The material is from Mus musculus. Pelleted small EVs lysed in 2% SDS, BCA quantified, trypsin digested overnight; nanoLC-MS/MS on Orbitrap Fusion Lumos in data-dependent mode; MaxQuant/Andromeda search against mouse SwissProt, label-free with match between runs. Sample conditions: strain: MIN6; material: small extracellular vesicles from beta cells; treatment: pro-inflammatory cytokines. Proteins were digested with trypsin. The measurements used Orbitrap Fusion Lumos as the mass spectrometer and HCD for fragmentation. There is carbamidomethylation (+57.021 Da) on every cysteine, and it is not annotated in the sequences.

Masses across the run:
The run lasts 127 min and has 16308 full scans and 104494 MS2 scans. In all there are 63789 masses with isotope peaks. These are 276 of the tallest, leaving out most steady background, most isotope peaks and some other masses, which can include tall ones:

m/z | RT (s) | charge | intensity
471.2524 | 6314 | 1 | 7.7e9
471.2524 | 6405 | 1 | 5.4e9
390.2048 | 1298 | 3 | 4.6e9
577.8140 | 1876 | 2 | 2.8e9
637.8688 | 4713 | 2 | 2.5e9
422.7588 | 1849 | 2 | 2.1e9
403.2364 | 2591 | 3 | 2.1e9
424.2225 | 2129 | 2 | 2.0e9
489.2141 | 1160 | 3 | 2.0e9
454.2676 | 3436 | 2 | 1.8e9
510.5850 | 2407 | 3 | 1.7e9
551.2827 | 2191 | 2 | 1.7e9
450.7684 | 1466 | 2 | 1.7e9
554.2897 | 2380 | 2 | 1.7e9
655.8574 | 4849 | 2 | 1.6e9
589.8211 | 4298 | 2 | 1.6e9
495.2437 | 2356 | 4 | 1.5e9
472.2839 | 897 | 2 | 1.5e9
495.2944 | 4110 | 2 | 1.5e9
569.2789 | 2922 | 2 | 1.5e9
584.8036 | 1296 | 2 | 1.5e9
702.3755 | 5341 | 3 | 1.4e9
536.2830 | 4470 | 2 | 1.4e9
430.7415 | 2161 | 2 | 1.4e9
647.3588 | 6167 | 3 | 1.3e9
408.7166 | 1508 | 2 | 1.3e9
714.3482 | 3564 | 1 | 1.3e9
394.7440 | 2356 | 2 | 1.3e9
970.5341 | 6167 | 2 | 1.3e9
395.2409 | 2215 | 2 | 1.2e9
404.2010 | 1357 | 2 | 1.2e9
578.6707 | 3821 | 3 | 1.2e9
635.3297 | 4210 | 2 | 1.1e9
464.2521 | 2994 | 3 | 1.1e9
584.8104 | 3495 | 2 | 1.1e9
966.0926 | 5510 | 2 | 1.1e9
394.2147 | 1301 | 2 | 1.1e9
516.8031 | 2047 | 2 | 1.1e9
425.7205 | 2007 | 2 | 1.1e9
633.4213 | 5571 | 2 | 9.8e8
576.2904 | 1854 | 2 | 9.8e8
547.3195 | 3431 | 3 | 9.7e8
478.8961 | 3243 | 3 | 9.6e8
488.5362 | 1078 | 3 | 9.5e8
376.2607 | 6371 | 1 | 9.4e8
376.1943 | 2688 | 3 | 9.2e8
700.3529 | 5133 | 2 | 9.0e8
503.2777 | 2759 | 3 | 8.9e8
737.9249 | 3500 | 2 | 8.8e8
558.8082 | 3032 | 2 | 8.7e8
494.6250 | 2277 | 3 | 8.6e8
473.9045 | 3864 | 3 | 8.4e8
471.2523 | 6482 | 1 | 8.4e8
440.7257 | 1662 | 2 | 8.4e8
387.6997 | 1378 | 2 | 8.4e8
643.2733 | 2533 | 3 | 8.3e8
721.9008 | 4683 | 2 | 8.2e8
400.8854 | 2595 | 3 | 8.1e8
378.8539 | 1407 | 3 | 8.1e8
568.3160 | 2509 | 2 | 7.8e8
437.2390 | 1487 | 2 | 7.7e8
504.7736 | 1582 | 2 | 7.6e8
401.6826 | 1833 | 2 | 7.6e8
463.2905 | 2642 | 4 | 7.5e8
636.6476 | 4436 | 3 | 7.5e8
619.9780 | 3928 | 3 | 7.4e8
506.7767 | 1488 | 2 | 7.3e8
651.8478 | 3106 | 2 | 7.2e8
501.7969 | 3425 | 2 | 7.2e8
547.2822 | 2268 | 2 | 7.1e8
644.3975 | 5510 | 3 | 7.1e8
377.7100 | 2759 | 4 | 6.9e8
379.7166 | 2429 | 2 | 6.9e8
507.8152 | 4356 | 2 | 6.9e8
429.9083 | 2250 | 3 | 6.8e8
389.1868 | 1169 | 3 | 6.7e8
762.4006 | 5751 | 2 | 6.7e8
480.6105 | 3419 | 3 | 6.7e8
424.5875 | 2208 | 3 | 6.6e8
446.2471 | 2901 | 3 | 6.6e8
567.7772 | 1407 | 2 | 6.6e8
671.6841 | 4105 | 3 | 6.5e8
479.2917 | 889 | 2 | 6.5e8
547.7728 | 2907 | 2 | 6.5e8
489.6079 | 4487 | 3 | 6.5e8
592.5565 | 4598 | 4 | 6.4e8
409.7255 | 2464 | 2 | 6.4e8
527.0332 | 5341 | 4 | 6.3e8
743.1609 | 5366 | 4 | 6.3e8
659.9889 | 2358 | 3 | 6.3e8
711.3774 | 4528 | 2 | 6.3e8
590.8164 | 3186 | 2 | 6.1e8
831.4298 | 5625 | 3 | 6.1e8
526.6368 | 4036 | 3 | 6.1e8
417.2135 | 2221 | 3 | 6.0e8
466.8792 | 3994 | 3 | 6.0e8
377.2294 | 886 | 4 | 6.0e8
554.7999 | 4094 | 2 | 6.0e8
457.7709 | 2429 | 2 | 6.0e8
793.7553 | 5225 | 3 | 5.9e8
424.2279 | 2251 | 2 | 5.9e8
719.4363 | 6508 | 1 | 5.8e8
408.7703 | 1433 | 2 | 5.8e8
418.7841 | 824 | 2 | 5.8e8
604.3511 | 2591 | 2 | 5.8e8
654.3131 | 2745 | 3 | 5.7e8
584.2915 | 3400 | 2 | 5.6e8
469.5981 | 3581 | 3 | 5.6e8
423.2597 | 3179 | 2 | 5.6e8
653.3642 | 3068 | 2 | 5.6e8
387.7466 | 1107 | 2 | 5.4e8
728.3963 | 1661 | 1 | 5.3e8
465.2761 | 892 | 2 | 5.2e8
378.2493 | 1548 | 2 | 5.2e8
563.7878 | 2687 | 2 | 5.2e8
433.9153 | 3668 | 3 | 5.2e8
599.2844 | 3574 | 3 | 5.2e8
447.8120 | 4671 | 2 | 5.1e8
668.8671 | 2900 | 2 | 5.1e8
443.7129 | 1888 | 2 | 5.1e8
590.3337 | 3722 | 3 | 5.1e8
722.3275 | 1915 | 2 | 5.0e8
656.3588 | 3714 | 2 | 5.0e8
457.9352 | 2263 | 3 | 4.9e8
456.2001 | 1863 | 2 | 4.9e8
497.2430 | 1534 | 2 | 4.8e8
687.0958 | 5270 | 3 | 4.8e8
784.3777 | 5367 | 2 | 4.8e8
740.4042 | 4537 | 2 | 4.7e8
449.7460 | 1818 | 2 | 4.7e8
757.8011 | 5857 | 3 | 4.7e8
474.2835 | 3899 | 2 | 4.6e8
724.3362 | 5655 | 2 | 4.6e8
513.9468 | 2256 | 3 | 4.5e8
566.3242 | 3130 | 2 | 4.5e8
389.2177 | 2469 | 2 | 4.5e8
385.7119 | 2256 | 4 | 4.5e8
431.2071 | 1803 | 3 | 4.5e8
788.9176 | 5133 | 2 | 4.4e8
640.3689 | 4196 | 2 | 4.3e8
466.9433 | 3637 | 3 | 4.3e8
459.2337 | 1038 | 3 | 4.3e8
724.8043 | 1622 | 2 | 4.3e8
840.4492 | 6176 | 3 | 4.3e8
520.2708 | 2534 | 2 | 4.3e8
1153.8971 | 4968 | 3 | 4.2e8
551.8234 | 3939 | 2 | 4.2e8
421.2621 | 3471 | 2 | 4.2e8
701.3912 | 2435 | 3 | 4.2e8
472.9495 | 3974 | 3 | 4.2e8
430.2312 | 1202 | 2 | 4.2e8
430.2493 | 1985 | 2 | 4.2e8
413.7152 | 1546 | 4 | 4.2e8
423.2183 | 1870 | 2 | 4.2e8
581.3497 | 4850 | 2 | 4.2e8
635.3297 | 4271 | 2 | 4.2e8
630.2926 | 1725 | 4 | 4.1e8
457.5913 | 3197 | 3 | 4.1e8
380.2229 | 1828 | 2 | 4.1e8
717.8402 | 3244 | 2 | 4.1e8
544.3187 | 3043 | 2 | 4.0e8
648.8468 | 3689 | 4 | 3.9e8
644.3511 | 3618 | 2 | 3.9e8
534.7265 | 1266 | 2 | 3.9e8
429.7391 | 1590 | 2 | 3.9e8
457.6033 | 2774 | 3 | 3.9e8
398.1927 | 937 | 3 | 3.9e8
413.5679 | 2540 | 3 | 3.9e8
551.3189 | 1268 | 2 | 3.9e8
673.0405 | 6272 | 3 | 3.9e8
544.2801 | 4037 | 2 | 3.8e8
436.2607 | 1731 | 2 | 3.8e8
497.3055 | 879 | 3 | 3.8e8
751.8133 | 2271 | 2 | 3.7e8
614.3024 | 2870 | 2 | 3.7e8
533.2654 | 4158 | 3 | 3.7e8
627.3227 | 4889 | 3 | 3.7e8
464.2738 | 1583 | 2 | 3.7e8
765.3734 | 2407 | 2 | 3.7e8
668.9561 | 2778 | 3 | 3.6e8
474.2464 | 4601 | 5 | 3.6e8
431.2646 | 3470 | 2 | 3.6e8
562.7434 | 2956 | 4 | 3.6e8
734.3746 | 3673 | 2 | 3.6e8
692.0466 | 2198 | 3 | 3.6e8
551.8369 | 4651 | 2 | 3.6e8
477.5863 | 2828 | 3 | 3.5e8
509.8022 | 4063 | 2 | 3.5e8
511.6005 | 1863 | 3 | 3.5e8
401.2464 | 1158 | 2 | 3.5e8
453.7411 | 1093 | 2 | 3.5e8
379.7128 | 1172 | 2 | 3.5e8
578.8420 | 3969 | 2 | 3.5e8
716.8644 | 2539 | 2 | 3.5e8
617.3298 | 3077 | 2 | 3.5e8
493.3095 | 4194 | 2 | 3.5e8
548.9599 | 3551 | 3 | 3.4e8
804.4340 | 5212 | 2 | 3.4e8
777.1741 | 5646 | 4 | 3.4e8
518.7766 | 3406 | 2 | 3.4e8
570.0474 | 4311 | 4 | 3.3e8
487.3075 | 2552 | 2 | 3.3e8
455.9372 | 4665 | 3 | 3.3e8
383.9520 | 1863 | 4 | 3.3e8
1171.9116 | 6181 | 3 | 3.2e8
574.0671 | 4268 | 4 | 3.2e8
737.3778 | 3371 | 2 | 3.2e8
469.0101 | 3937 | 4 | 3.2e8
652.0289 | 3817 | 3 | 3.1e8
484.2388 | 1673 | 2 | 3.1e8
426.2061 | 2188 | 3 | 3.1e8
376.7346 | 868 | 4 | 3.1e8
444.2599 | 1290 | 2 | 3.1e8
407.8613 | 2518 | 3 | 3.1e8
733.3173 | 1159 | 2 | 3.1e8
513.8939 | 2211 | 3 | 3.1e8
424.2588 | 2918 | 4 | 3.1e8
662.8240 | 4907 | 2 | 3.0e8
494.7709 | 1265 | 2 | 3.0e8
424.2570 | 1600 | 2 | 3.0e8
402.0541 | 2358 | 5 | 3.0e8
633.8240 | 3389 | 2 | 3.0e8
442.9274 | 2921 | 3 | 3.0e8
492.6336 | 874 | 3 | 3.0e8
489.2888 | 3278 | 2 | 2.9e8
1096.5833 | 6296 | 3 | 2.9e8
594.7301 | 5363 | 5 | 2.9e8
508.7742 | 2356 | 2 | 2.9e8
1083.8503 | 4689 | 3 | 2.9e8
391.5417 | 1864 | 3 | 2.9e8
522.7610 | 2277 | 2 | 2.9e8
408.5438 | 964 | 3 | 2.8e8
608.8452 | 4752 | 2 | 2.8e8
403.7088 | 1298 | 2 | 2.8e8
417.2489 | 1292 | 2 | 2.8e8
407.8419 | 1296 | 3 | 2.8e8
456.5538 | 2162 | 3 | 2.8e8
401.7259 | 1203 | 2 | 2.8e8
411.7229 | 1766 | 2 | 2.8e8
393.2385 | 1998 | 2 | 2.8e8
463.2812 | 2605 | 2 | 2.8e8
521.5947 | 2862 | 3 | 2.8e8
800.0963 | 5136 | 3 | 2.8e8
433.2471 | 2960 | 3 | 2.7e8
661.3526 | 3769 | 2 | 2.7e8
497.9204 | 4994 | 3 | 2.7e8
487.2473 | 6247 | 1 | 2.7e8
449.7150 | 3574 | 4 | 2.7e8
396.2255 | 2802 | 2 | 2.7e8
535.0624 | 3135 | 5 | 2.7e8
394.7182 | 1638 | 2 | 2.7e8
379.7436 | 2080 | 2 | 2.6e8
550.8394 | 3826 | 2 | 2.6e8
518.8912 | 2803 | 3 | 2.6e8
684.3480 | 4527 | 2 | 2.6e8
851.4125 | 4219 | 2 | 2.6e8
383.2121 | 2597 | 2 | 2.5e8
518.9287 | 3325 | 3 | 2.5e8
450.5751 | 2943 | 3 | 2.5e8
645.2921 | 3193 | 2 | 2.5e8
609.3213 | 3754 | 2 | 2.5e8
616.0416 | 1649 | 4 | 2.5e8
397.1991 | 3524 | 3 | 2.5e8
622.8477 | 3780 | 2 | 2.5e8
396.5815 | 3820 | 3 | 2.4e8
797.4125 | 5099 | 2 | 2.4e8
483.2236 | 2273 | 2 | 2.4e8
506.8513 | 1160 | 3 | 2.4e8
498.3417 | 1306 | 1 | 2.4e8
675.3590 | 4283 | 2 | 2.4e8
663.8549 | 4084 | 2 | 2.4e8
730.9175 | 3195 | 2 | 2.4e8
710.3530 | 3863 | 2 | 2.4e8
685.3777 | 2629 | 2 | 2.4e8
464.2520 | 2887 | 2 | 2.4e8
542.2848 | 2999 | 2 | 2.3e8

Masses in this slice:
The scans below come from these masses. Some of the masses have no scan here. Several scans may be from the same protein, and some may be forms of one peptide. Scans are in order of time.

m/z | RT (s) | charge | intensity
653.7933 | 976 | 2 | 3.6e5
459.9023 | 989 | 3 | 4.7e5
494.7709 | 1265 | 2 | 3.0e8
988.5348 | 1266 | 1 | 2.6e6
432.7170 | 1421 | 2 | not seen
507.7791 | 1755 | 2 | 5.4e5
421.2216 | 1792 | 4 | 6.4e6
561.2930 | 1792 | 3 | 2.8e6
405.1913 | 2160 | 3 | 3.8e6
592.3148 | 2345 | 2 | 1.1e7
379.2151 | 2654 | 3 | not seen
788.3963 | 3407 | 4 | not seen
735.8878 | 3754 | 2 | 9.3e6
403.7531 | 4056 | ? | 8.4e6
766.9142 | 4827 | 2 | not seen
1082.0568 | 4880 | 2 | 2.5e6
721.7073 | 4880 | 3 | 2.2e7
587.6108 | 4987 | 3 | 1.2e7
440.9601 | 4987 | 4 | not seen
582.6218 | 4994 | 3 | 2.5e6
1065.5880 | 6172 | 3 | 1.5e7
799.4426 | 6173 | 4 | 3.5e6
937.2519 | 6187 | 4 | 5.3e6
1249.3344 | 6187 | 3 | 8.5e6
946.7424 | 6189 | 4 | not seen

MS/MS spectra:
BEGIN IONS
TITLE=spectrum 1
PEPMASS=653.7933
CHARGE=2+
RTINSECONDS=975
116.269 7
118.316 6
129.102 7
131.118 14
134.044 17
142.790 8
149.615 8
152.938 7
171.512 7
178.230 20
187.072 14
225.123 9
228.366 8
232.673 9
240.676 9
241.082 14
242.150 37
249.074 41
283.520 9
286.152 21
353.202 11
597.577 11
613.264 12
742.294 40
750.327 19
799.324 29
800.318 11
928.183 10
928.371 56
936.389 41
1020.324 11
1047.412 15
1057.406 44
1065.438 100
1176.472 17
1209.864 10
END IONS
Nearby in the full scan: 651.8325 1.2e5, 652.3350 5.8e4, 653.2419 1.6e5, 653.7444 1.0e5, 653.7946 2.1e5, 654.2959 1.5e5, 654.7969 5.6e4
Suggested sequence: QLECFHSEEK
Chance of being right: 0.60
Peaks accounted for: 129.10 -> y1-H2O, 225.12 -> b2-NH3, 242.15 -> b2, 936.39 -> y7, 1047.41 -> y8-H2O, 1065.44 -> y8

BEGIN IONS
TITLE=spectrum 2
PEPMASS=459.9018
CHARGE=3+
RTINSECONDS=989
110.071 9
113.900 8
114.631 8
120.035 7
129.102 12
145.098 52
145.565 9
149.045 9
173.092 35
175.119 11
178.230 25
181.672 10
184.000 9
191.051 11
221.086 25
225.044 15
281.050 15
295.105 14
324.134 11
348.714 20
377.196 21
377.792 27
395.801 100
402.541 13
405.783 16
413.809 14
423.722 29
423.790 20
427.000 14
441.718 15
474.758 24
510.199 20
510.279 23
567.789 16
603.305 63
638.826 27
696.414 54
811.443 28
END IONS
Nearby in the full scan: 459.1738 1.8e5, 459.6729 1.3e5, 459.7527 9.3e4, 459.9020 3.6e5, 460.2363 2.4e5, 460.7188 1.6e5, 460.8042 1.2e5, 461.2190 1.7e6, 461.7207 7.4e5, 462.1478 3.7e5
Suggested sequence: TAADAHDPARPGAK
Chance of being right: 0.99
Peaks accounted for: 110.07 -> H immonium, 129.10 -> y1-H2O, 145.10 -> a2, 173.09 -> b2, 348.71 -> y7++, 402.54 -> y12+++, 474.76 -> y9++, 510.28 -> y10++, 567.79 -> y11++, 603.31 -> y12++, 638.83 -> y13++, 696.41 -> y7, 811.44 -> y8

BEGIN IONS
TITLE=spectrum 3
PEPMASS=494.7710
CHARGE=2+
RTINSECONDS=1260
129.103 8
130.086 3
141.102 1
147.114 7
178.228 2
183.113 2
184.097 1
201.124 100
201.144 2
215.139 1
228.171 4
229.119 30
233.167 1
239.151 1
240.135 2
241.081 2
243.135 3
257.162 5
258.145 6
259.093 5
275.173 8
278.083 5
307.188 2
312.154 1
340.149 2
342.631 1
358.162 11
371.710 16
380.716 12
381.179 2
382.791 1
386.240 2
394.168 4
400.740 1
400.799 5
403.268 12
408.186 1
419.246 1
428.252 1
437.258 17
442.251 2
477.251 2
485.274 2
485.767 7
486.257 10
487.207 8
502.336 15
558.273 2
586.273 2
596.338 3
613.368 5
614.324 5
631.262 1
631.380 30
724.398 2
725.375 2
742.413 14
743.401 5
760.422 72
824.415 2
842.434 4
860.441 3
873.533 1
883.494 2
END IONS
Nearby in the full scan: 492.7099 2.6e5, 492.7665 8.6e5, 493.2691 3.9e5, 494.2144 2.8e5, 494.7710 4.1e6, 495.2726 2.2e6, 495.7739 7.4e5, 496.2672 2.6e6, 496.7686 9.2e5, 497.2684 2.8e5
Suggested sequence: DLEEVKQK
Chance of being right: 0.99
Peaks accounted for: 129.10 -> y1-H2O, 130.09 -> y1-NH3, 147.11 -> y1, 201.12 -> a2, 215.14 -> internal LE-CO, 228.17 -> internal VK, 229.12 -> b2, 241.08 -> internal EE-H2O, 243.14 -> internal LE, 257.16 -> y2-H2O, 258.15 -> y2-NH3, 259.09 -> internal EE, 275.17 -> y2, 307.19 -> y5-H2O++, 340.15 -> b3-H2O, 358.16 -> b3, 371.71 -> y6-H2O++, 380.72 -> y6++, 386.24 -> y3-NH3, 403.27 -> y3, 428.25 -> y7-H2O++, 437.26 -> y7++, 485.27 -> internal EVKQ, 485.77 -> precursor-H2O++, 486.26 -> precursor-NH3++, 487.21 -> b4, 502.34 -> y4, 586.27 -> b5, 613.37 -> y5-H2O, 631.38 -> y5, 742.41 -> y6-H2O, 743.40 -> y6-NH3, 760.42 -> y6, 824.42 -> b7-H2O, 842.43 -> b7

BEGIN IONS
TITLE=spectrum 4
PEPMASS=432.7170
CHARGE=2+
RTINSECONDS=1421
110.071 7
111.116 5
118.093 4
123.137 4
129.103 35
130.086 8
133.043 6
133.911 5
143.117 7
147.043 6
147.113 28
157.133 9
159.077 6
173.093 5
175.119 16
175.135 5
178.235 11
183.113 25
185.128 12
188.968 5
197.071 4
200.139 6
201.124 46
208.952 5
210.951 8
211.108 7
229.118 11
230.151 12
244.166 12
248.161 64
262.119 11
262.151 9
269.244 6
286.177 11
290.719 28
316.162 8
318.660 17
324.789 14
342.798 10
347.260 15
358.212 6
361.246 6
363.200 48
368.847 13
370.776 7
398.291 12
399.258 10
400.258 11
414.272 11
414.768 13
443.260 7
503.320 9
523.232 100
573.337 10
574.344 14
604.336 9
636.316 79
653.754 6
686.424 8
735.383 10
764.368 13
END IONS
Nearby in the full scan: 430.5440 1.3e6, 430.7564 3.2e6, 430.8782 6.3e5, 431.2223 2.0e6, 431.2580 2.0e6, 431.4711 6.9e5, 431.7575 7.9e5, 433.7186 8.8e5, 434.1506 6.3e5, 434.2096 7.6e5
Suggested sequence: EVICTSR
Chance of being right: 0.99
Peaks accounted for: 133.04 -> C(cam) immonium, 175.12 -> y1, 201.12 -> a2, 211.11 -> b2-H2O, 229.12 -> b2, 262.12 -> y4++, 262.15 -> y2, 318.66 -> y5++, 363.20 -> y3, 523.23 -> y4, 636.32 -> y5, 735.38 -> y6

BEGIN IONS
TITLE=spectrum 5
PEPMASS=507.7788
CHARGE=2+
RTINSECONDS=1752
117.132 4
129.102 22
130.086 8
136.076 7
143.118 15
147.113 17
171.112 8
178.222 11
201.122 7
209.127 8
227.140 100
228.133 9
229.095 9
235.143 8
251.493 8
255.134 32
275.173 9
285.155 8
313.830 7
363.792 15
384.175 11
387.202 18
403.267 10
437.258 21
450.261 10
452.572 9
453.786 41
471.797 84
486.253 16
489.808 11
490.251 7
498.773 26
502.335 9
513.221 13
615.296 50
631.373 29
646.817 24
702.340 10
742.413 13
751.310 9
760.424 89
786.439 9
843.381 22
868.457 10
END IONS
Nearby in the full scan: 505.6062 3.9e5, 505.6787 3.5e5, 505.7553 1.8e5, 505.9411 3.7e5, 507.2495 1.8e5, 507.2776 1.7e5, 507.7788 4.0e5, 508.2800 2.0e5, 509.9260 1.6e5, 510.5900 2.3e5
Compared with scan 3, the neutral mass is about 26.02 Da heavier. Shared peaks include that scan's y1, y2, y3, y4, y5, y6 and y7++. Moved by the same mass: scan 3's b2 to 255.13, b3 to 384.18, b4 to 513.22, b7 to 868.46.
Suggested sequence: [+26.0157]-DLEEVKQK
Chance of being right: 0.80
Peaks accounted for: 129.10 -> y1-H2O, 130.09 -> y1-NH3, 147.11 -> y1, 227.14 -> a2, 255.13 -> b2, 275.17 -> y2, 384.18 -> b3, 403.27 -> y3, 437.26 -> y7++, 486.25 -> internal EEVK, 498.77 -> precursor-H2O++, 502.34 -> y4, 513.22 -> b4, 631.37 -> y5, 742.41 -> y6-H2O, 760.42 -> y6, 868.46 -> b7

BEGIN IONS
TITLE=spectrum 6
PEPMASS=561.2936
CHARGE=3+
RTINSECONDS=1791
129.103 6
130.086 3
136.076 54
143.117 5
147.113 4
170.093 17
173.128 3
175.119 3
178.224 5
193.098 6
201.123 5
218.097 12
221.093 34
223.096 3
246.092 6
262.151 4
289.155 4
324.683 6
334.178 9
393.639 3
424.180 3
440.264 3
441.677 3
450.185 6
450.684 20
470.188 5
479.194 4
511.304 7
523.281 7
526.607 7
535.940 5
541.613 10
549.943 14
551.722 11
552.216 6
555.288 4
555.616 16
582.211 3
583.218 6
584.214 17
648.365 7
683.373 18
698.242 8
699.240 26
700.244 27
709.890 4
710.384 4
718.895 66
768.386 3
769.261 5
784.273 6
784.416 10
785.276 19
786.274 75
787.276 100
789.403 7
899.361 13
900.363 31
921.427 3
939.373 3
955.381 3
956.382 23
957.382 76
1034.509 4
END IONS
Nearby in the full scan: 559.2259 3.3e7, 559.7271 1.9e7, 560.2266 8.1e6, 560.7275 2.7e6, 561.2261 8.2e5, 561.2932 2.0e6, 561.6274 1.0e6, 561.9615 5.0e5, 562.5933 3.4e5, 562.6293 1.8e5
Suggested sequence: NMATRPYSIHAHGVK
Chance of being right: 0.99
Peaks accounted for: 129.10 -> y1-H2O, 130.09 -> y1-NH3, 136.08 -> Y immonium, 147.11 -> y1, 218.10 -> a2, 246.09 -> b2, 324.68 -> y6++, 440.26 -> y4, 511.30 -> y5, 523.28 -> y14+++, 555.29 -> precursor-H2O+++, 555.62 -> precursor-NH3+++, 648.37 -> y6, 683.37 -> y12++, 709.89 -> y13-H2O++, 710.38 -> y13-NH3++, 718.90 -> y13++, 768.39 -> b14++, 784.42 -> y14++, 921.43 -> b8, 1034.51 -> b9

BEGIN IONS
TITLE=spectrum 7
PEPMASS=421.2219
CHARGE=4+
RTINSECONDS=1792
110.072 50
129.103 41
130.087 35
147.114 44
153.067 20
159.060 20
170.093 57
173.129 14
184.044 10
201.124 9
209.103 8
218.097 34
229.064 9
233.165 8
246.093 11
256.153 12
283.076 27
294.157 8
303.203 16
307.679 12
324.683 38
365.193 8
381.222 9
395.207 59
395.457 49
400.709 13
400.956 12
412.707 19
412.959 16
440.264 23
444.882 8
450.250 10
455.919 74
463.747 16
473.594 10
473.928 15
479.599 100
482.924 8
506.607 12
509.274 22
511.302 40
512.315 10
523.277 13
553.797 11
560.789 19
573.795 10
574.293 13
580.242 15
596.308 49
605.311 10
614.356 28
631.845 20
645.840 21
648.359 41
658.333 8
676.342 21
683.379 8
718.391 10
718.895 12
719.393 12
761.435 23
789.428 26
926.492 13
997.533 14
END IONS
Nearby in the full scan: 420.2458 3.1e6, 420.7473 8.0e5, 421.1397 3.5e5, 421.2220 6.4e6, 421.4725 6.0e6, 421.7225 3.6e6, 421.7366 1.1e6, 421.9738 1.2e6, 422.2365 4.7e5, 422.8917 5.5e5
Same neutral mass as scan 6, at another charge and at about the same time. Shared peaks include scan 6's y1, y4, y5, y6, y6++, y12++, y13++ and y14+++.
Suggested sequence: NMATRPYSIHAHGVK
Chance of being right: 0.99
Peaks accounted for: 110.07 -> H immonium, 129.10 -> y1-H2O, 130.09 -> y1-NH3, 147.11 -> y1, 173.13 -> internal SI-CO, 201.12 -> internal SI, 209.10 -> internal HA, 218.10 -> a2, 229.06 -> b2-NH3, 246.09 -> b2, 256.15 -> y5++, 294.16 -> internal HGV, 303.20 -> y3, 324.68 -> y6++, 365.19 -> internal AHGV, 381.22 -> y7++, 440.26 -> y4, 455.92 -> y12+++, 479.60 -> y13+++, 511.30 -> y5, 523.28 -> y14+++, 648.36 -> y6, 683.38 -> y12++, 718.90 -> y13++, 719.39 -> y13++ iso1, 761.44 -> y7

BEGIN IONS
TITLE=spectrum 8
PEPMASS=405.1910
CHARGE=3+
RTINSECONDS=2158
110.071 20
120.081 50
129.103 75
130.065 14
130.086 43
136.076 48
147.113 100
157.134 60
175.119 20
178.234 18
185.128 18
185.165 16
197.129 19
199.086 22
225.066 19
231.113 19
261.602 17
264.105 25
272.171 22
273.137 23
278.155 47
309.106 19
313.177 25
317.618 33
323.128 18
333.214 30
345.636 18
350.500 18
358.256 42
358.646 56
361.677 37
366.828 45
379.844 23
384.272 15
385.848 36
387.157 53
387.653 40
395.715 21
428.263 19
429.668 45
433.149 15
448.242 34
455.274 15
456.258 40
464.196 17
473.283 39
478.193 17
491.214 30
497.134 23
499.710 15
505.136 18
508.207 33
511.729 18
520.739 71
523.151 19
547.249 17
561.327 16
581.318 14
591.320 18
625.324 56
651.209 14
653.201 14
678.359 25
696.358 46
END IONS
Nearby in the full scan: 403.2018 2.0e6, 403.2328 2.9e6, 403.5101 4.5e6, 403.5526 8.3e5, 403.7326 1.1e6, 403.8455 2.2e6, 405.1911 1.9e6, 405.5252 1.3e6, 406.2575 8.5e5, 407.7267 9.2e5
Suggested sequence: unidentified

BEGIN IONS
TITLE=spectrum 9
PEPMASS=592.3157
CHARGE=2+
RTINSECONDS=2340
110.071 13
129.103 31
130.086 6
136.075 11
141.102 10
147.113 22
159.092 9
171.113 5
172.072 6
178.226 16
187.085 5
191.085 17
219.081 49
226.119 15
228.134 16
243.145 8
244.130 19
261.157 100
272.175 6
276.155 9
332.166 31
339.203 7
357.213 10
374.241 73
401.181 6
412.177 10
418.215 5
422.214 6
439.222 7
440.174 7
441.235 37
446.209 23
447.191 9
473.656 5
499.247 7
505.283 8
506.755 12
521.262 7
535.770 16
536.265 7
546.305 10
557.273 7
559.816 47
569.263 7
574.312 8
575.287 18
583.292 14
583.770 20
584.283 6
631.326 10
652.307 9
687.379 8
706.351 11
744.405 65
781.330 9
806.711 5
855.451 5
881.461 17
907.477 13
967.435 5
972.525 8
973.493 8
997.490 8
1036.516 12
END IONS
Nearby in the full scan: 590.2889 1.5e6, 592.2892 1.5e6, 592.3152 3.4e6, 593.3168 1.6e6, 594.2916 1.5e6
Suggested sequence: no confident match
A peptide near this m/z would explain some peaks: M[+15.9949]RDVILYEK (2+), giving 147.11 -> y1, 276.16 -> y2, 439.22 -> y3, 631.33 -> b5, 744.41 -> b6, 907.48 -> b7, 1036.52 -> b8

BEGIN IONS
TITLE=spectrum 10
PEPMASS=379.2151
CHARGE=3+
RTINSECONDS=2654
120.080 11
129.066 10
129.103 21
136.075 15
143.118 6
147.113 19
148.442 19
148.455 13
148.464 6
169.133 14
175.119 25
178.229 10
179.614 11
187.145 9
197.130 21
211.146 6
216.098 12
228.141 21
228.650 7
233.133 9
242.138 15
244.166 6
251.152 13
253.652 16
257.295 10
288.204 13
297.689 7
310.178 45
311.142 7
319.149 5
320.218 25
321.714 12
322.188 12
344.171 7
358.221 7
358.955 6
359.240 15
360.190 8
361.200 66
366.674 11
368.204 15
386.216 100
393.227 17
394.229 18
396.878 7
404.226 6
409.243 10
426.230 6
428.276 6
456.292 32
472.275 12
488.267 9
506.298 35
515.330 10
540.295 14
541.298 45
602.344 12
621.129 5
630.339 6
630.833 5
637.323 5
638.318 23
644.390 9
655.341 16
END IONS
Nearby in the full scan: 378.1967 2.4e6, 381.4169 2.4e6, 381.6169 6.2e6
Suggested sequence: ARASPFPVYK
Chance of being right: 0.99
Peaks accounted for: 120.08 -> F immonium, 129.10 -> y1-H2O, 136.08 -> Y immonium, 147.11 -> y1, 233.13 -> b5-H2O++, 242.14 -> b5++, 253.65 -> y4++, 310.18 -> y2, 358.22 -> a4, 360.19 -> internal PVY, 368.20 -> b4-H2O, 386.22 -> b4, 409.24 -> y3, 506.30 -> y4, 602.34 -> a6, 630.34 -> b6

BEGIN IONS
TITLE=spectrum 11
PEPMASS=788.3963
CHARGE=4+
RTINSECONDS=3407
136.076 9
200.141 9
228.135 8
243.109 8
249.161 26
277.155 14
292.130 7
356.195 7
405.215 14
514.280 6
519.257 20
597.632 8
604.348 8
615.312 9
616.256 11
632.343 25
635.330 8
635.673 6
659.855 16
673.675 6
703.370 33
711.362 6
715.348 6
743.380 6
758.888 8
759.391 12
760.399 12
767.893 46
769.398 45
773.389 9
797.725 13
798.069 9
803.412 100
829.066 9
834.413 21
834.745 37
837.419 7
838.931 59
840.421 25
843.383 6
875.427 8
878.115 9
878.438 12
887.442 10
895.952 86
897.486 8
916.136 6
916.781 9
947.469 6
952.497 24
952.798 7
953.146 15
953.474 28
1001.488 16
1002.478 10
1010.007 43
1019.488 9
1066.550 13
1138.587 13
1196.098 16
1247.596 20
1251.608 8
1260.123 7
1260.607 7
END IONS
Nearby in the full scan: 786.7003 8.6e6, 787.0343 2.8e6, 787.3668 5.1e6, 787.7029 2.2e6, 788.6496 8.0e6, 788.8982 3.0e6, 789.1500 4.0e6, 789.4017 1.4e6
Suggested sequence: IYQNIQDGSLDLNAAESGVQHKPSAPQGGR
Chance of being right: 0.99
Peaks accounted for: 136.08 -> Y immonium, 200.14 -> internal NI-CO, 228.14 -> internal NI, 243.11 -> internal QN, 249.16 -> a2, 277.16 -> b2, 292.13 -> internal YQ, 356.20 -> internal QNI, 405.22 -> b3, 514.28 -> y5, 519.26 -> b4, 597.63 -> y18+++, 604.35 -> a5, 615.31 -> b5-NH3, 632.34 -> b5, 635.33 -> y19+++, 659.86 -> y13++, 673.68 -> y20+++, 703.37 -> y14++, 711.36 -> y21+++, 743.38 -> b6-NH3, 758.89 -> y15-H2O++, 759.39 -> y23+++, 760.40 -> b6, 767.89 -> y15++, 769.40 -> y8, 797.73 -> y24+++, 803.41 -> y16++, 838.93 -> y17++, 840.42 -> y25+++, 875.43 -> b7, 878.12 -> y26+++, 887.44 -> y18-NH3++, 895.95 -> y18++, 897.49 -> y9, 916.14 -> y27+++, 952.50 -> y19++, 1010.01 -> y20++, 1019.49 -> b9, 1066.55 -> y21++, 1138.59 -> y23++, 1196.10 -> y24++, 1247.60 -> b11, 1251.61 -> y25-NH3++, 1260.12 -> y25++

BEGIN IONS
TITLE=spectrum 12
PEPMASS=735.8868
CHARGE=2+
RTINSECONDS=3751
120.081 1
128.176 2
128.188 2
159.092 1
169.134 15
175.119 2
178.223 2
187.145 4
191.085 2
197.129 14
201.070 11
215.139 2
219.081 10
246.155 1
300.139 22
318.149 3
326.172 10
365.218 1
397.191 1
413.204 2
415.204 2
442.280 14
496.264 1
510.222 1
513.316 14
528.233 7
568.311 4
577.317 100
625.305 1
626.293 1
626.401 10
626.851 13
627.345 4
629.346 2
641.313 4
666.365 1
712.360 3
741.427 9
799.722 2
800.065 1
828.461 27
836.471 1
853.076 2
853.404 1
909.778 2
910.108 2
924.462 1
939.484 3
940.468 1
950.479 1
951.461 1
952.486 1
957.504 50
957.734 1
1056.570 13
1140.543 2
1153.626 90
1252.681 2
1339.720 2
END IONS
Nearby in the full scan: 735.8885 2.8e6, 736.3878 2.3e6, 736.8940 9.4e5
Suggested sequence: MSVPVESDIAPVAR
Chance of being right: 0.99
Peaks accounted for: 169.13 -> internal VP-CO, 175.12 -> y1, 191.09 -> a2, 197.13 -> internal VP, 201.07 -> b2-H2O, 219.08 -> b2, 246.16 -> y2, 300.14 -> b3-H2O, 318.15 -> b3, 326.17 -> internal PVE, 397.19 -> b4-H2O, 413.20 -> internal PVES, 415.20 -> b4, 442.28 -> y4, 496.26 -> b5-H2O, 513.32 -> y5, 528.23 -> internal PVESD, 568.31 -> y11-H2O++, 577.32 -> y11++, 625.31 -> b6-H2O, 626.40 -> y6, 626.85 -> y12++, 641.31 -> internal PVESDI, 741.43 -> y7, 828.46 -> y8, 939.48 -> y9-H2O, 957.50 -> y9, 1056.57 -> y10, 1153.63 -> y11, 1339.72 -> y13

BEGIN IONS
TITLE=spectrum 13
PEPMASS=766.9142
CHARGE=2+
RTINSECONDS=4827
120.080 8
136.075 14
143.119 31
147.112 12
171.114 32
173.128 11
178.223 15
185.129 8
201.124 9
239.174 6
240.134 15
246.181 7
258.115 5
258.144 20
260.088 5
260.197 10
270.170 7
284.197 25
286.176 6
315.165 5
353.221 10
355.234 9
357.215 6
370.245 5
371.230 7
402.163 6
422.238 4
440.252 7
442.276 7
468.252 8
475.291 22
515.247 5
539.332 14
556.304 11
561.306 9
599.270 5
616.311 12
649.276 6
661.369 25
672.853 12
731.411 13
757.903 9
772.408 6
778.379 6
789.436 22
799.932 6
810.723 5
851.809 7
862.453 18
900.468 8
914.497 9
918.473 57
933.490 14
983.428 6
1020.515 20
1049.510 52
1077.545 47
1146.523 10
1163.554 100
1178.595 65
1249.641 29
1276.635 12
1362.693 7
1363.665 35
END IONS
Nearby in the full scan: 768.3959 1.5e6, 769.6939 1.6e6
Suggested sequence: VALATGSAMGLWEVK
Chance of being right: 0.99
Peaks accounted for: 143.12 -> a2, 147.11 -> y1, 171.11 -> b2, 246.18 -> y2, 284.20 -> b3, 286.18 -> internal LAT, 355.23 -> b4, 357.22 -> y3-H2O, 561.31 -> y4, 616.31 -> y12-H2O++, 672.85 -> y13-H2O++, 731.41 -> y6, 757.90 -> precursor-H2O++, 862.45 -> y7, 933.49 -> y8, 1020.52 -> y9, 1077.55 -> y10, 1178.60 -> y11, 1249.64 -> y12, 1362.69 -> y13

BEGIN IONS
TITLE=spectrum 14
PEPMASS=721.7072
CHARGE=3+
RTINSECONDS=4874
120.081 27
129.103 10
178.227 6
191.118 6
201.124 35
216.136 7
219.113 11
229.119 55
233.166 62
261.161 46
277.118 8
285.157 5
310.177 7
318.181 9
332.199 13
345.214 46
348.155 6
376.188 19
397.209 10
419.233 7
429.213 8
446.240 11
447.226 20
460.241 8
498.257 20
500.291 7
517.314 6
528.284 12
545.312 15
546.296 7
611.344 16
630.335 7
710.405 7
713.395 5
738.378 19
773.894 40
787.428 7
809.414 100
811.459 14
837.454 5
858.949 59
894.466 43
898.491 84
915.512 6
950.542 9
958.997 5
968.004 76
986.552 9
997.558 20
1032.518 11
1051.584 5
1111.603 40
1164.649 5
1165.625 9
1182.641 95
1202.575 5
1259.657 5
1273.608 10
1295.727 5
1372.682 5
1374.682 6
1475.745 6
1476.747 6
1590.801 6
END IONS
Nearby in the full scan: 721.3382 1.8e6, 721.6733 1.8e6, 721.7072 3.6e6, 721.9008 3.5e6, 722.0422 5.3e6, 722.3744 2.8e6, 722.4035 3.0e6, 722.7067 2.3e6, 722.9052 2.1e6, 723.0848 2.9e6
Suggested sequence: VEFAVAATDCIAKEVVDPTK
Chance of being right: 0.99
Peaks accounted for: 120.08 -> F immonium, 129.10 -> y1-H2O, 191.12 -> internal FA-CO, 201.12 -> a2, 219.11 -> internal FA, 229.12 -> b2, 277.12 -> internal EF, 318.18 -> internal FAV, 345.21 -> y3, 348.16 -> internal EFA, 376.19 -> b3, 419.23 -> a4, 429.21 -> b4-H2O, 447.23 -> b4, 460.24 -> y4, 528.28 -> b5-H2O, 546.30 -> b5, 630.34 -> y11++, 738.38 -> y13++, 773.89 -> y14++, 787.43 -> y7, 809.41 -> y15++, 858.95 -> y16++, 894.47 -> y17++, 898.49 -> y8-NH3, 915.51 -> y8, 959.00 -> y18-H2O++, 968.00 -> y18++, 986.55 -> y9, 1032.52 -> y19++, 1259.66 -> y11, 1475.75 -> y13, 1476.75 -> y13 iso1

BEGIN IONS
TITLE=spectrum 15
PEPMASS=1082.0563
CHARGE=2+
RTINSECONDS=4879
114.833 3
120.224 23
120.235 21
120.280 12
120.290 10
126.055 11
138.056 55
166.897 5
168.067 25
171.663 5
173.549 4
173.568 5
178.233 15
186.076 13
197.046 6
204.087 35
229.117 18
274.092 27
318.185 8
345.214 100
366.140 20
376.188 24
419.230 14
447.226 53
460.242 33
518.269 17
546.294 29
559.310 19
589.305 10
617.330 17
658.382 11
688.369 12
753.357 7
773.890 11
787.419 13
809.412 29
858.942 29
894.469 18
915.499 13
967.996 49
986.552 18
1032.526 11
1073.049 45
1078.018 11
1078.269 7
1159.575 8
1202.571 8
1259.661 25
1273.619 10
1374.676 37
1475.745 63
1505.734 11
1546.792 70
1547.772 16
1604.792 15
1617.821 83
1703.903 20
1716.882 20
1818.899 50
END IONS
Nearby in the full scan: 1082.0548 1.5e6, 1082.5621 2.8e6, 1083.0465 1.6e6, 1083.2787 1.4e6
The same neutral mass as scan 14, in a different charge state and at about the same time. Shared peaks include scan 14's y11, y13, y14++, y15++, y16++, y17++, y18++ and y19++.
Suggested sequence: VEFAVAATDCIAKEVVDPTK
Chance of being right: 0.99
Peaks accounted for: 229.12 -> b2, 345.21 -> y3, 376.19 -> b3, 419.23 -> a4, 447.23 -> b4, 460.24 -> y4, 546.29 -> b5, 559.31 -> y5, 617.33 -> b6, 658.38 -> y6, 688.37 -> b7, 753.36 -> b14++, 773.89 -> y14++, 787.42 -> y7, 809.41 -> y15++, 858.94 -> y16++, 894.47 -> y17++, 915.50 -> y8, 968.00 -> y18++, 986.55 -> y9, 1032.53 -> y19++, 1073.05 -> precursor-H2O++, 1259.66 -> y11, 1374.68 -> y12, 1475.75 -> y13, 1505.73 -> b14, 1546.79 -> y14, 1604.79 -> b15, 1617.82 -> y15, 1716.88 -> y16, 1818.90 -> b17

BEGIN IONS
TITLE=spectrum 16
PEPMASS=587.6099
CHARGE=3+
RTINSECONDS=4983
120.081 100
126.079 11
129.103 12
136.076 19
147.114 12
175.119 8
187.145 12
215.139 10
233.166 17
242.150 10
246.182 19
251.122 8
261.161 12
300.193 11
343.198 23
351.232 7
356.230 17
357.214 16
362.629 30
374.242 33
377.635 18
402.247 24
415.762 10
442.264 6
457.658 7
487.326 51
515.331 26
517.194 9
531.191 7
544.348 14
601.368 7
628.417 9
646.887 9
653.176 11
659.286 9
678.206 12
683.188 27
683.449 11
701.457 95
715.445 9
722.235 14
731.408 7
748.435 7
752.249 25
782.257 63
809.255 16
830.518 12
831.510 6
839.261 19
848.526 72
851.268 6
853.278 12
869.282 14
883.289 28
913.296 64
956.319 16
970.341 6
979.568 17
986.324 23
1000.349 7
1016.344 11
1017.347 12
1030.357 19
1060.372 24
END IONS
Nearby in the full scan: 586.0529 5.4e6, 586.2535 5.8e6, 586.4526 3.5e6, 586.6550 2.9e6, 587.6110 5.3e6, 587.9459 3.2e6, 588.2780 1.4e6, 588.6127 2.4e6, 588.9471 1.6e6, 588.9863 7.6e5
Suggested sequence: SPTSQEVMFLTIQVK with an iron(III) ion in place of three protons (+52.911 Da); the site is not settled
Chance of being right: 0.90
Peaks accounted for: 120.08 -> F immonium, 129.10 -> y1-H2O, 147.11 -> y1, 187.15 -> internal LT-CO, 215.14 -> internal LT, 233.17 -> internal FL-CO, 242.15 -> internal IQ, 246.18 -> y2, 261.16 -> internal FL, 343.20 -> internal TIQ, 351.23 -> y6++, 356.23 -> y3-H2O, 357.21 -> y3-NH3, 374.24 -> y3, 415.76 -> y7-H2O++, 442.26 -> internal TIQV, 487.33 -> y4, 683.19 -> b6, 683.45 -> y6-H2O, 701.46 -> y6, 782.26 -> b7, 830.52 -> y7-H2O, 848.53 -> y7, 913.30 -> b8, 979.57 -> y8, 1060.37 -> b9

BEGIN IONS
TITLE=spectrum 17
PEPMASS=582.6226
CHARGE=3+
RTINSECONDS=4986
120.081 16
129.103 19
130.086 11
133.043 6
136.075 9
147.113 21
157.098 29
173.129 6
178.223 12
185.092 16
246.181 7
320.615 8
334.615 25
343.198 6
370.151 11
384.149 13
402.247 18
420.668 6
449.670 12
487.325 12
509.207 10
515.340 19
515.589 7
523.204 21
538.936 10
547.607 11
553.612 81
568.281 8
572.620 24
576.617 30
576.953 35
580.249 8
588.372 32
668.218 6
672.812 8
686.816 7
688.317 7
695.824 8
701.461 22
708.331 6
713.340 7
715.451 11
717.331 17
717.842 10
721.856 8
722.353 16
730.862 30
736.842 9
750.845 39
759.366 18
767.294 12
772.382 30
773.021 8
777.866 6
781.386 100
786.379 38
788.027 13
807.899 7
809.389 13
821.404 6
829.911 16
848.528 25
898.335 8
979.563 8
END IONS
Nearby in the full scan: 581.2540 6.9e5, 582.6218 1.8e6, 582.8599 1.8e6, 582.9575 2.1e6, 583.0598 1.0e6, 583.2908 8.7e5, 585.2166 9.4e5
Compared with scan 16, this peptide measures about 14.96 Da lighter. Recurring here: that scan's y1, y2, y4, y6, y7 and y8. Moved by the same mass: that scan's b6 to 668.22, b7 to 767.29, b8 to 898.34.
Suggested sequence: SPTSQEVMFLTIQVK + a calcium ion in place of two protons (+37.947 Da) (site open)
Chance of being right: 0.90
Peaks accounted for: 120.08 -> F immonium, 129.10 -> y1-H2O, 130.09 -> y1-NH3, 147.11 -> y1, 157.10 -> a2, 185.09 -> b2, 246.18 -> y2, 343.20 -> internal TIQ, 487.33 -> y4, 553.61 -> y14+++, 576.62 -> precursor-H2O+++, 576.95 -> precursor-NH3+++, 588.37 -> y5, 668.22 -> b6, 701.46 -> y6, 721.86 -> y12-H2O++, 722.35 -> y12-NH3++, 730.86 -> y12++, 767.29 -> b7, 772.38 -> y13-H2O++, 781.39 -> y13++, 821.40 -> y14-NH3++, 829.91 -> y14++, 848.53 -> y7, 898.34 -> b8, 979.56 -> y8

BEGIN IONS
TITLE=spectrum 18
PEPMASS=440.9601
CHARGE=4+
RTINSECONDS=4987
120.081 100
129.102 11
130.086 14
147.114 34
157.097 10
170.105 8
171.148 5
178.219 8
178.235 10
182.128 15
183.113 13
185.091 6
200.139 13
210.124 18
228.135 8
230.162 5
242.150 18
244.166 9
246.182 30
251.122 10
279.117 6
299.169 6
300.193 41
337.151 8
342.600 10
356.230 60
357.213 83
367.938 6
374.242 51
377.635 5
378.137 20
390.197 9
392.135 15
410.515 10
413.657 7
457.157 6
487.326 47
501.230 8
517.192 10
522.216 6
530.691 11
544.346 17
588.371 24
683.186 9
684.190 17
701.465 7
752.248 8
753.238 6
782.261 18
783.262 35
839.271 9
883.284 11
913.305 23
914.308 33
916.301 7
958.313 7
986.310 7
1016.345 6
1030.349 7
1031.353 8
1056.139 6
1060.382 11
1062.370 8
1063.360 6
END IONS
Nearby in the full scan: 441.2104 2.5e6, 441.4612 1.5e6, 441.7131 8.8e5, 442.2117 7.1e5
Same neutral mass as scan 16, in a different charge state and at about the same time. Recurring here: scan 16's b7, b8, b9, y1, y2, y3, y4 and y6.
Suggested sequence: SPTSQEVMFLTIQVK with an iron(III) ion in place of three protons (+52.911 Da) (unlocalised)
Chance of being right: 0.90
Peaks accounted for: 120.08 -> F immonium, 129.10 -> y1-H2O, 130.09 -> y1-NH3, 147.11 -> y1, 157.10 -> a2, 185.09 -> b2, 200.14 -> internal QV-CO, 228.14 -> internal QV, 242.15 -> internal IQ, 244.17 -> y4++, 246.18 -> y2, 251.12 -> internal MF-CO, 279.12 -> internal MF, 356.23 -> y3-H2O, 357.21 -> y3-NH3, 374.24 -> y3, 487.33 -> y4, 501.23 -> b5, 588.37 -> y5, 683.19 -> b6, 701.47 -> y6, 782.26 -> b7, 913.31 -> b8, 1060.38 -> b9

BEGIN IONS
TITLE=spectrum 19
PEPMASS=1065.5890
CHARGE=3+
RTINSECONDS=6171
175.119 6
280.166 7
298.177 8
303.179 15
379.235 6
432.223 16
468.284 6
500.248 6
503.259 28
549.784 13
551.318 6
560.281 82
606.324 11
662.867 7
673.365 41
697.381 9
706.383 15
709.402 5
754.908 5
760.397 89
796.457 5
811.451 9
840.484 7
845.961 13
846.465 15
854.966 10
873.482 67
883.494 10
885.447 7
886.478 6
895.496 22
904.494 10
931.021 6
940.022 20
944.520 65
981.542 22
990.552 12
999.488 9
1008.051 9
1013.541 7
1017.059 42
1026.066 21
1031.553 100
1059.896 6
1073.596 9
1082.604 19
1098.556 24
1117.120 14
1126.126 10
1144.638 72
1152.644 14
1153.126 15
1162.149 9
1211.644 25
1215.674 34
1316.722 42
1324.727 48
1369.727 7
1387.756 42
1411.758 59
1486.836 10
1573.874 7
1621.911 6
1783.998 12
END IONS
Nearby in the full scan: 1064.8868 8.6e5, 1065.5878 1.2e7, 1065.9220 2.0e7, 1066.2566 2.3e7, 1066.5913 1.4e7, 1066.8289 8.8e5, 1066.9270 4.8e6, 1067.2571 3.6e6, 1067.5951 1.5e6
Suggested sequence: VRSGESPTANVLLSPLSVATALSALSLGAEQR
Chance of being right: 0.99
Peaks accounted for: 175.12 -> y1, 280.17 -> internal LSP-H2O, 298.18 -> internal LSP, 303.18 -> y2, 432.22 -> y3, 468.28 -> internal PLSVA, 500.25 -> b10++, 503.26 -> y4, 549.78 -> b11++, 560.28 -> y5, 606.32 -> b12++, 662.87 -> b13++, 673.37 -> y6, 697.38 -> b14-H2O++, 706.38 -> b14++, 754.91 -> b15++, 760.40 -> y7, 811.45 -> b16++, 845.96 -> b17-H2O++, 846.47 -> b17-H2O++ iso1, 854.97 -> b17++, 873.48 -> y8, 883.49 -> y18-H2O++, 885.45 -> b9, 895.50 -> b18-H2O++, 904.49 -> b18++, 931.02 -> b19-H2O++, 940.02 -> b19++, 944.52 -> y9, 981.54 -> b20-H2O++, 990.55 -> b20++, 999.49 -> b10, 1013.54 -> y10-H2O, 1017.06 -> b21-H2O++, 1026.07 -> b21++, 1031.55 -> y10, 1073.60 -> b22-H2O++, 1082.60 -> b22++, 1098.56 -> b11, 1117.12 -> b23-H2O++, 1126.13 -> b23++, 1144.64 -> y11, 1152.64 -> b24-H2O++, 1153.13 -> b24-NH3++, 1211.64 -> b12, 1215.67 -> y12, 1316.72 -> y13, 1324.73 -> b13, 1387.76 -> y14, 1411.76 -> b14, 1486.84 -> y15, 1573.87 -> y16, 1621.91 -> b16, 1784.00 -> y18

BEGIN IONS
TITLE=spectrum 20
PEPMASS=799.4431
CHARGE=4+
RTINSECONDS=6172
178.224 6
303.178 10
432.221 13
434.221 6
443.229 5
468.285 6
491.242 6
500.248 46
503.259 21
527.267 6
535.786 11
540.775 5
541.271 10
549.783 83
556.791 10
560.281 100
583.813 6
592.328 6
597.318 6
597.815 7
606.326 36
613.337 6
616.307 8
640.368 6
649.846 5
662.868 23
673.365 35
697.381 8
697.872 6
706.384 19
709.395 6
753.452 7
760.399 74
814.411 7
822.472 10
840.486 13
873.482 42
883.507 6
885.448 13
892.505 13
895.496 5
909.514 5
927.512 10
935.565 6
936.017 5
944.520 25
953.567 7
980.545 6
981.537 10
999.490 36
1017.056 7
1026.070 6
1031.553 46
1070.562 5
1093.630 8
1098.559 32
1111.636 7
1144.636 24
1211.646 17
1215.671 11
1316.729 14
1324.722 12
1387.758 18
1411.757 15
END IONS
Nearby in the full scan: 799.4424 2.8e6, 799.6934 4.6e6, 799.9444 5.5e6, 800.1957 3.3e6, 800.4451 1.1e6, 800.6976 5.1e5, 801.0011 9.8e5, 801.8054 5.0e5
The same neutral mass as scan 19, at another charge and at about the same time. Recurring here: that scan's y7, y8, y9, y10, y11, y12, y13 and y14.
Suggested sequence: VRSGESPTANVLLSPLSVATALSALSLGAEQR
Chance of being right: 0.99
Peaks accounted for: 303.18 -> y2, 432.22 -> y3, 434.22 -> b9-H2O++, 443.23 -> b9++, 468.29 -> internal PLSVA, 491.24 -> b10-H2O++, 500.25 -> b10++, 503.26 -> y4, 540.78 -> b11-H2O++, 541.27 -> b11-NH3++, 549.78 -> b11++, 560.28 -> y5, 597.32 -> b12-H2O++, 597.82 -> b12-NH3++, 606.33 -> b12++, 616.31 -> b6, 662.87 -> b13++, 673.37 -> y6, 697.38 -> b14-H2O++, 697.87 -> b14-NH3++, 706.38 -> b14++, 760.40 -> y7, 814.41 -> b8, 873.48 -> y8, 885.45 -> b9, 892.51 -> y18++, 895.50 -> b18-H2O++, 927.51 -> y19-NH3++, 936.02 -> y19++, 944.52 -> y9, 981.54 -> b20-H2O++, 999.49 -> b10, 1017.06 -> b21-H2O++, 1026.07 -> b21++, 1031.55 -> y10, 1070.56 -> a11, 1098.56 -> b11, 1144.64 -> y11, 1211.65 -> b12, 1215.67 -> y12, 1316.73 -> y13, 1324.72 -> b13, 1387.76 -> y14, 1411.76 -> b14

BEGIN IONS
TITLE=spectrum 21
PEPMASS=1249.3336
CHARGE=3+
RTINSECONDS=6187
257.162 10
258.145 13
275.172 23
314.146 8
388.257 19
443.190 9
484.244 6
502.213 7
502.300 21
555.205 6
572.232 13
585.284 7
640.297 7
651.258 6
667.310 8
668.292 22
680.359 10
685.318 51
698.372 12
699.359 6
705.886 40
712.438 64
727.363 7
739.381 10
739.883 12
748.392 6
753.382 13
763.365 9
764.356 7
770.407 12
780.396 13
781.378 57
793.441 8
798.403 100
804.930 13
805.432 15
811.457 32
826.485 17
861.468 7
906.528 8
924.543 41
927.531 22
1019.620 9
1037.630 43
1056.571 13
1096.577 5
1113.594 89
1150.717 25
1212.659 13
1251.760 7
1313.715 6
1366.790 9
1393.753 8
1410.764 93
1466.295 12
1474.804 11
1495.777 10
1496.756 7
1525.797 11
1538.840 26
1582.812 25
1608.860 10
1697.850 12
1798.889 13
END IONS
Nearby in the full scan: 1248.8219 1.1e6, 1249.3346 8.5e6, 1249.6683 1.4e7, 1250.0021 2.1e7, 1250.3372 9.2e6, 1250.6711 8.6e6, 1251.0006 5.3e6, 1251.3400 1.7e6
Suggested sequence: ANQEELLPEGSITLIILLTDGDPTVGETNPLNIQK
Chance of being right: 0.99
Peaks accounted for: 257.16 -> y2-H2O, 258.15 -> y2-NH3, 275.17 -> y2, 314.15 -> b3, 388.26 -> y3, 443.19 -> b4, 484.24 -> internal PEGSI, 502.30 -> y4, 555.21 -> b5-NH3, 572.23 -> b5, 667.31 -> b6-H2O, 668.29 -> b6-NH3, 685.32 -> b6, 705.89 -> y13++, 712.44 -> y6, 770.41 -> a7, 780.40 -> b7-H2O, 781.38 -> b7-NH3, 798.40 -> b7, 826.49 -> y7, 927.53 -> y8, 1056.57 -> y9, 1096.58 -> y10-NH3, 1113.59 -> y10, 1212.66 -> y11, 1313.72 -> y12, 1410.76 -> y13, 1466.30 -> y28-NH3++, 1474.80 -> y28++, 1495.78 -> b14, 1525.80 -> y14, 1582.81 -> y15, 1608.86 -> b15, 1697.85 -> y16, 1798.89 -> y17

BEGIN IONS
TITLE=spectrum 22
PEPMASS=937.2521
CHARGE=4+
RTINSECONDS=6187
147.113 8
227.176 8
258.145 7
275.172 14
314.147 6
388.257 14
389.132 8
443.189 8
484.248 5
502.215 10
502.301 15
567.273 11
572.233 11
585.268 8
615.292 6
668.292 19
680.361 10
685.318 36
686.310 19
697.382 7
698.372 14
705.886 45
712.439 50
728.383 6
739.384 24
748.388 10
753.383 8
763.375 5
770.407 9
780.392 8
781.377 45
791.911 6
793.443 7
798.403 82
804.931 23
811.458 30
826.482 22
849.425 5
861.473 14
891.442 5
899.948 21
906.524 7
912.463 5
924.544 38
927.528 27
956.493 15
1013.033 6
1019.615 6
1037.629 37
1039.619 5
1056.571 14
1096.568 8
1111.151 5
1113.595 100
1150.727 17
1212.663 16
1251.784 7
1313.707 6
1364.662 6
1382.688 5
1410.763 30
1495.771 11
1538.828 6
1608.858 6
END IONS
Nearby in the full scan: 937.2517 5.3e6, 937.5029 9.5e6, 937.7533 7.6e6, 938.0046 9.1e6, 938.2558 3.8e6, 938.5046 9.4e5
Same neutral mass as scan 21, at another charge and at about the same time. Recurring here: scan 21's y7, y8, y9, y10, y11, y12, y13 and y13++.
Suggested sequence: ANQEELLPEGSITLIILLTDGDPTVGETNPLNIQK
Chance of being right: 0.99
Peaks accounted for: 147.11 -> y1, 227.18 -> internal LL, 258.15 -> y2-NH3, 275.17 -> y2, 314.15 -> b3, 388.26 -> y3, 389.13 -> internal TDGD, 443.19 -> b4, 502.30 -> y4, 572.23 -> b5, 668.29 -> b6-NH3, 685.32 -> b6, 705.89 -> y13++, 712.44 -> y6, 770.41 -> a7, 780.39 -> b7-H2O, 781.38 -> b7-NH3, 791.91 -> y15++, 798.40 -> b7, 826.48 -> y7, 849.43 -> y16++, 891.44 -> y17-NH3++, 899.95 -> y17++, 927.53 -> y8, 956.49 -> y18++, 1013.03 -> y19++, 1056.57 -> y9, 1096.57 -> y10-NH3, 1113.60 -> y10, 1212.66 -> y11, 1313.71 -> y12, 1382.69 -> b13, 1410.76 -> y13, 1495.77 -> b14, 1608.86 -> b15

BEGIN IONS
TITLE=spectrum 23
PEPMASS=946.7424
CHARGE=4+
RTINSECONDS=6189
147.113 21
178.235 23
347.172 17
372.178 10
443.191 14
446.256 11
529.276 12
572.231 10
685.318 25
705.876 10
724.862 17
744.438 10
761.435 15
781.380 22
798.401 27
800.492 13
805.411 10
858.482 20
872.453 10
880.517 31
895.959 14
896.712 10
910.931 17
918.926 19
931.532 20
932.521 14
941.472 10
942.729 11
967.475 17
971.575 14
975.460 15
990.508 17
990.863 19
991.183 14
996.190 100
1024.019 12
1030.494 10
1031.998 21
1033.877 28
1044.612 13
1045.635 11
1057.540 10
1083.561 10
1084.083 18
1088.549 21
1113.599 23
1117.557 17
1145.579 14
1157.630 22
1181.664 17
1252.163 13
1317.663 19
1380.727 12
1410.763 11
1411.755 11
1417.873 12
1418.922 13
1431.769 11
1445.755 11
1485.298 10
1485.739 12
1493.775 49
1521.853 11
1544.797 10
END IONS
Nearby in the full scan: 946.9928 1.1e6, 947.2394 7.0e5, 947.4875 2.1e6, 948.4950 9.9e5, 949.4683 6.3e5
Suggested sequence: ANQEELLPEGSITLIILLTDGDPTVGETNPLNIQK with a potassium ion in place of a proton (+37.956 Da); the site is not settled
Chance of being right: 0.40
Peaks accounted for: 147.11 -> y1, 372.18 -> internal EEL, 443.19 -> b4, 572.23 -> b5, 685.32 -> b6, 705.88 -> y13++, 781.38 -> b7-NH3, 798.40 -> b7, 918.93 -> y17++, 975.46 -> y18++, 1032.00 -> y19++, 1088.55 -> y20++, 1113.60 -> y10, 1252.16 -> y23++, 1380.73 -> y26++, 1410.76 -> y13, 1411.76 -> y13 iso1, 1493.78 -> y28++

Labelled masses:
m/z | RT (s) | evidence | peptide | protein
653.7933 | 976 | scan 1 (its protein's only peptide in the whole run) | QLECFHSEEK (uncertain) | Pcnx4, if the peptide is right (rests on one peptide)
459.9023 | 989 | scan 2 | TAADAHDPARPGAK | -
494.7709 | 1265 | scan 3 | DLEEVKQK | -
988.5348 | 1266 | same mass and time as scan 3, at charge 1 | DLEEVKQK | -
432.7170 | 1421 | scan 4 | EVICTSR | Lsm4
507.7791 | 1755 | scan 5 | [+26.0157]-DLEEVKQK (uncertain) | -
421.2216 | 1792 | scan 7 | NMATRPYSIHAHGVK | -
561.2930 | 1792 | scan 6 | NMATRPYSIHAHGVK | -
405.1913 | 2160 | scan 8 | unknown | -
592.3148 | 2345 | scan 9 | unknown | -
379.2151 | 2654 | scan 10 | ARASPFPVYK | -
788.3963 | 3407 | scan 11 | IYQNIQDGSLDLNAAESGVQHKPSAPQGGR | Rab14
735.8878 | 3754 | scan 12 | MSVPVESDIAPVAR | -
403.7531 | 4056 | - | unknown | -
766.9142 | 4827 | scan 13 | VALATGSAMGLWEVK | -
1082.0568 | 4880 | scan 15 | VEFAVAATDCIAKEVVDPTK | -
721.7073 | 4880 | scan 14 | VEFAVAATDCIAKEVVDPTK | -
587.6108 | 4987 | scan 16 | SPTSQEVMFLTIQVK + an iron(III) ion in place of three protons (+52.911 Da) (site open) | -
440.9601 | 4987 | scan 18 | SPTSQEVMFLTIQVK plus an iron(III) ion in place of three protons (+52.911 Da), site not determined | -
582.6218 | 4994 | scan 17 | SPTSQEVMFLTIQVK + a calcium ion in place of two protons (+37.947 Da) (site open) | -
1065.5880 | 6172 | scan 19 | VRSGESPTANVLLSPLSVATALSALSLGAEQR | -
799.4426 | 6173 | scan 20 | VRSGESPTANVLLSPLSVATALSALSLGAEQR | -
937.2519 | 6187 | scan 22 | ANQEELLPEGSITLIILLTDGDPTVGETNPLNIQK | -
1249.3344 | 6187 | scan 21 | ANQEELLPEGSITLIILLTDGDPTVGETNPLNIQK | -
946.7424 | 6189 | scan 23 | ANQEELLPEGSITLIILLTDGDPTVGETNPLNIQK and a potassium ion in place of a proton (+37.956 Da), position not fixed by the fragments (only a guess) | -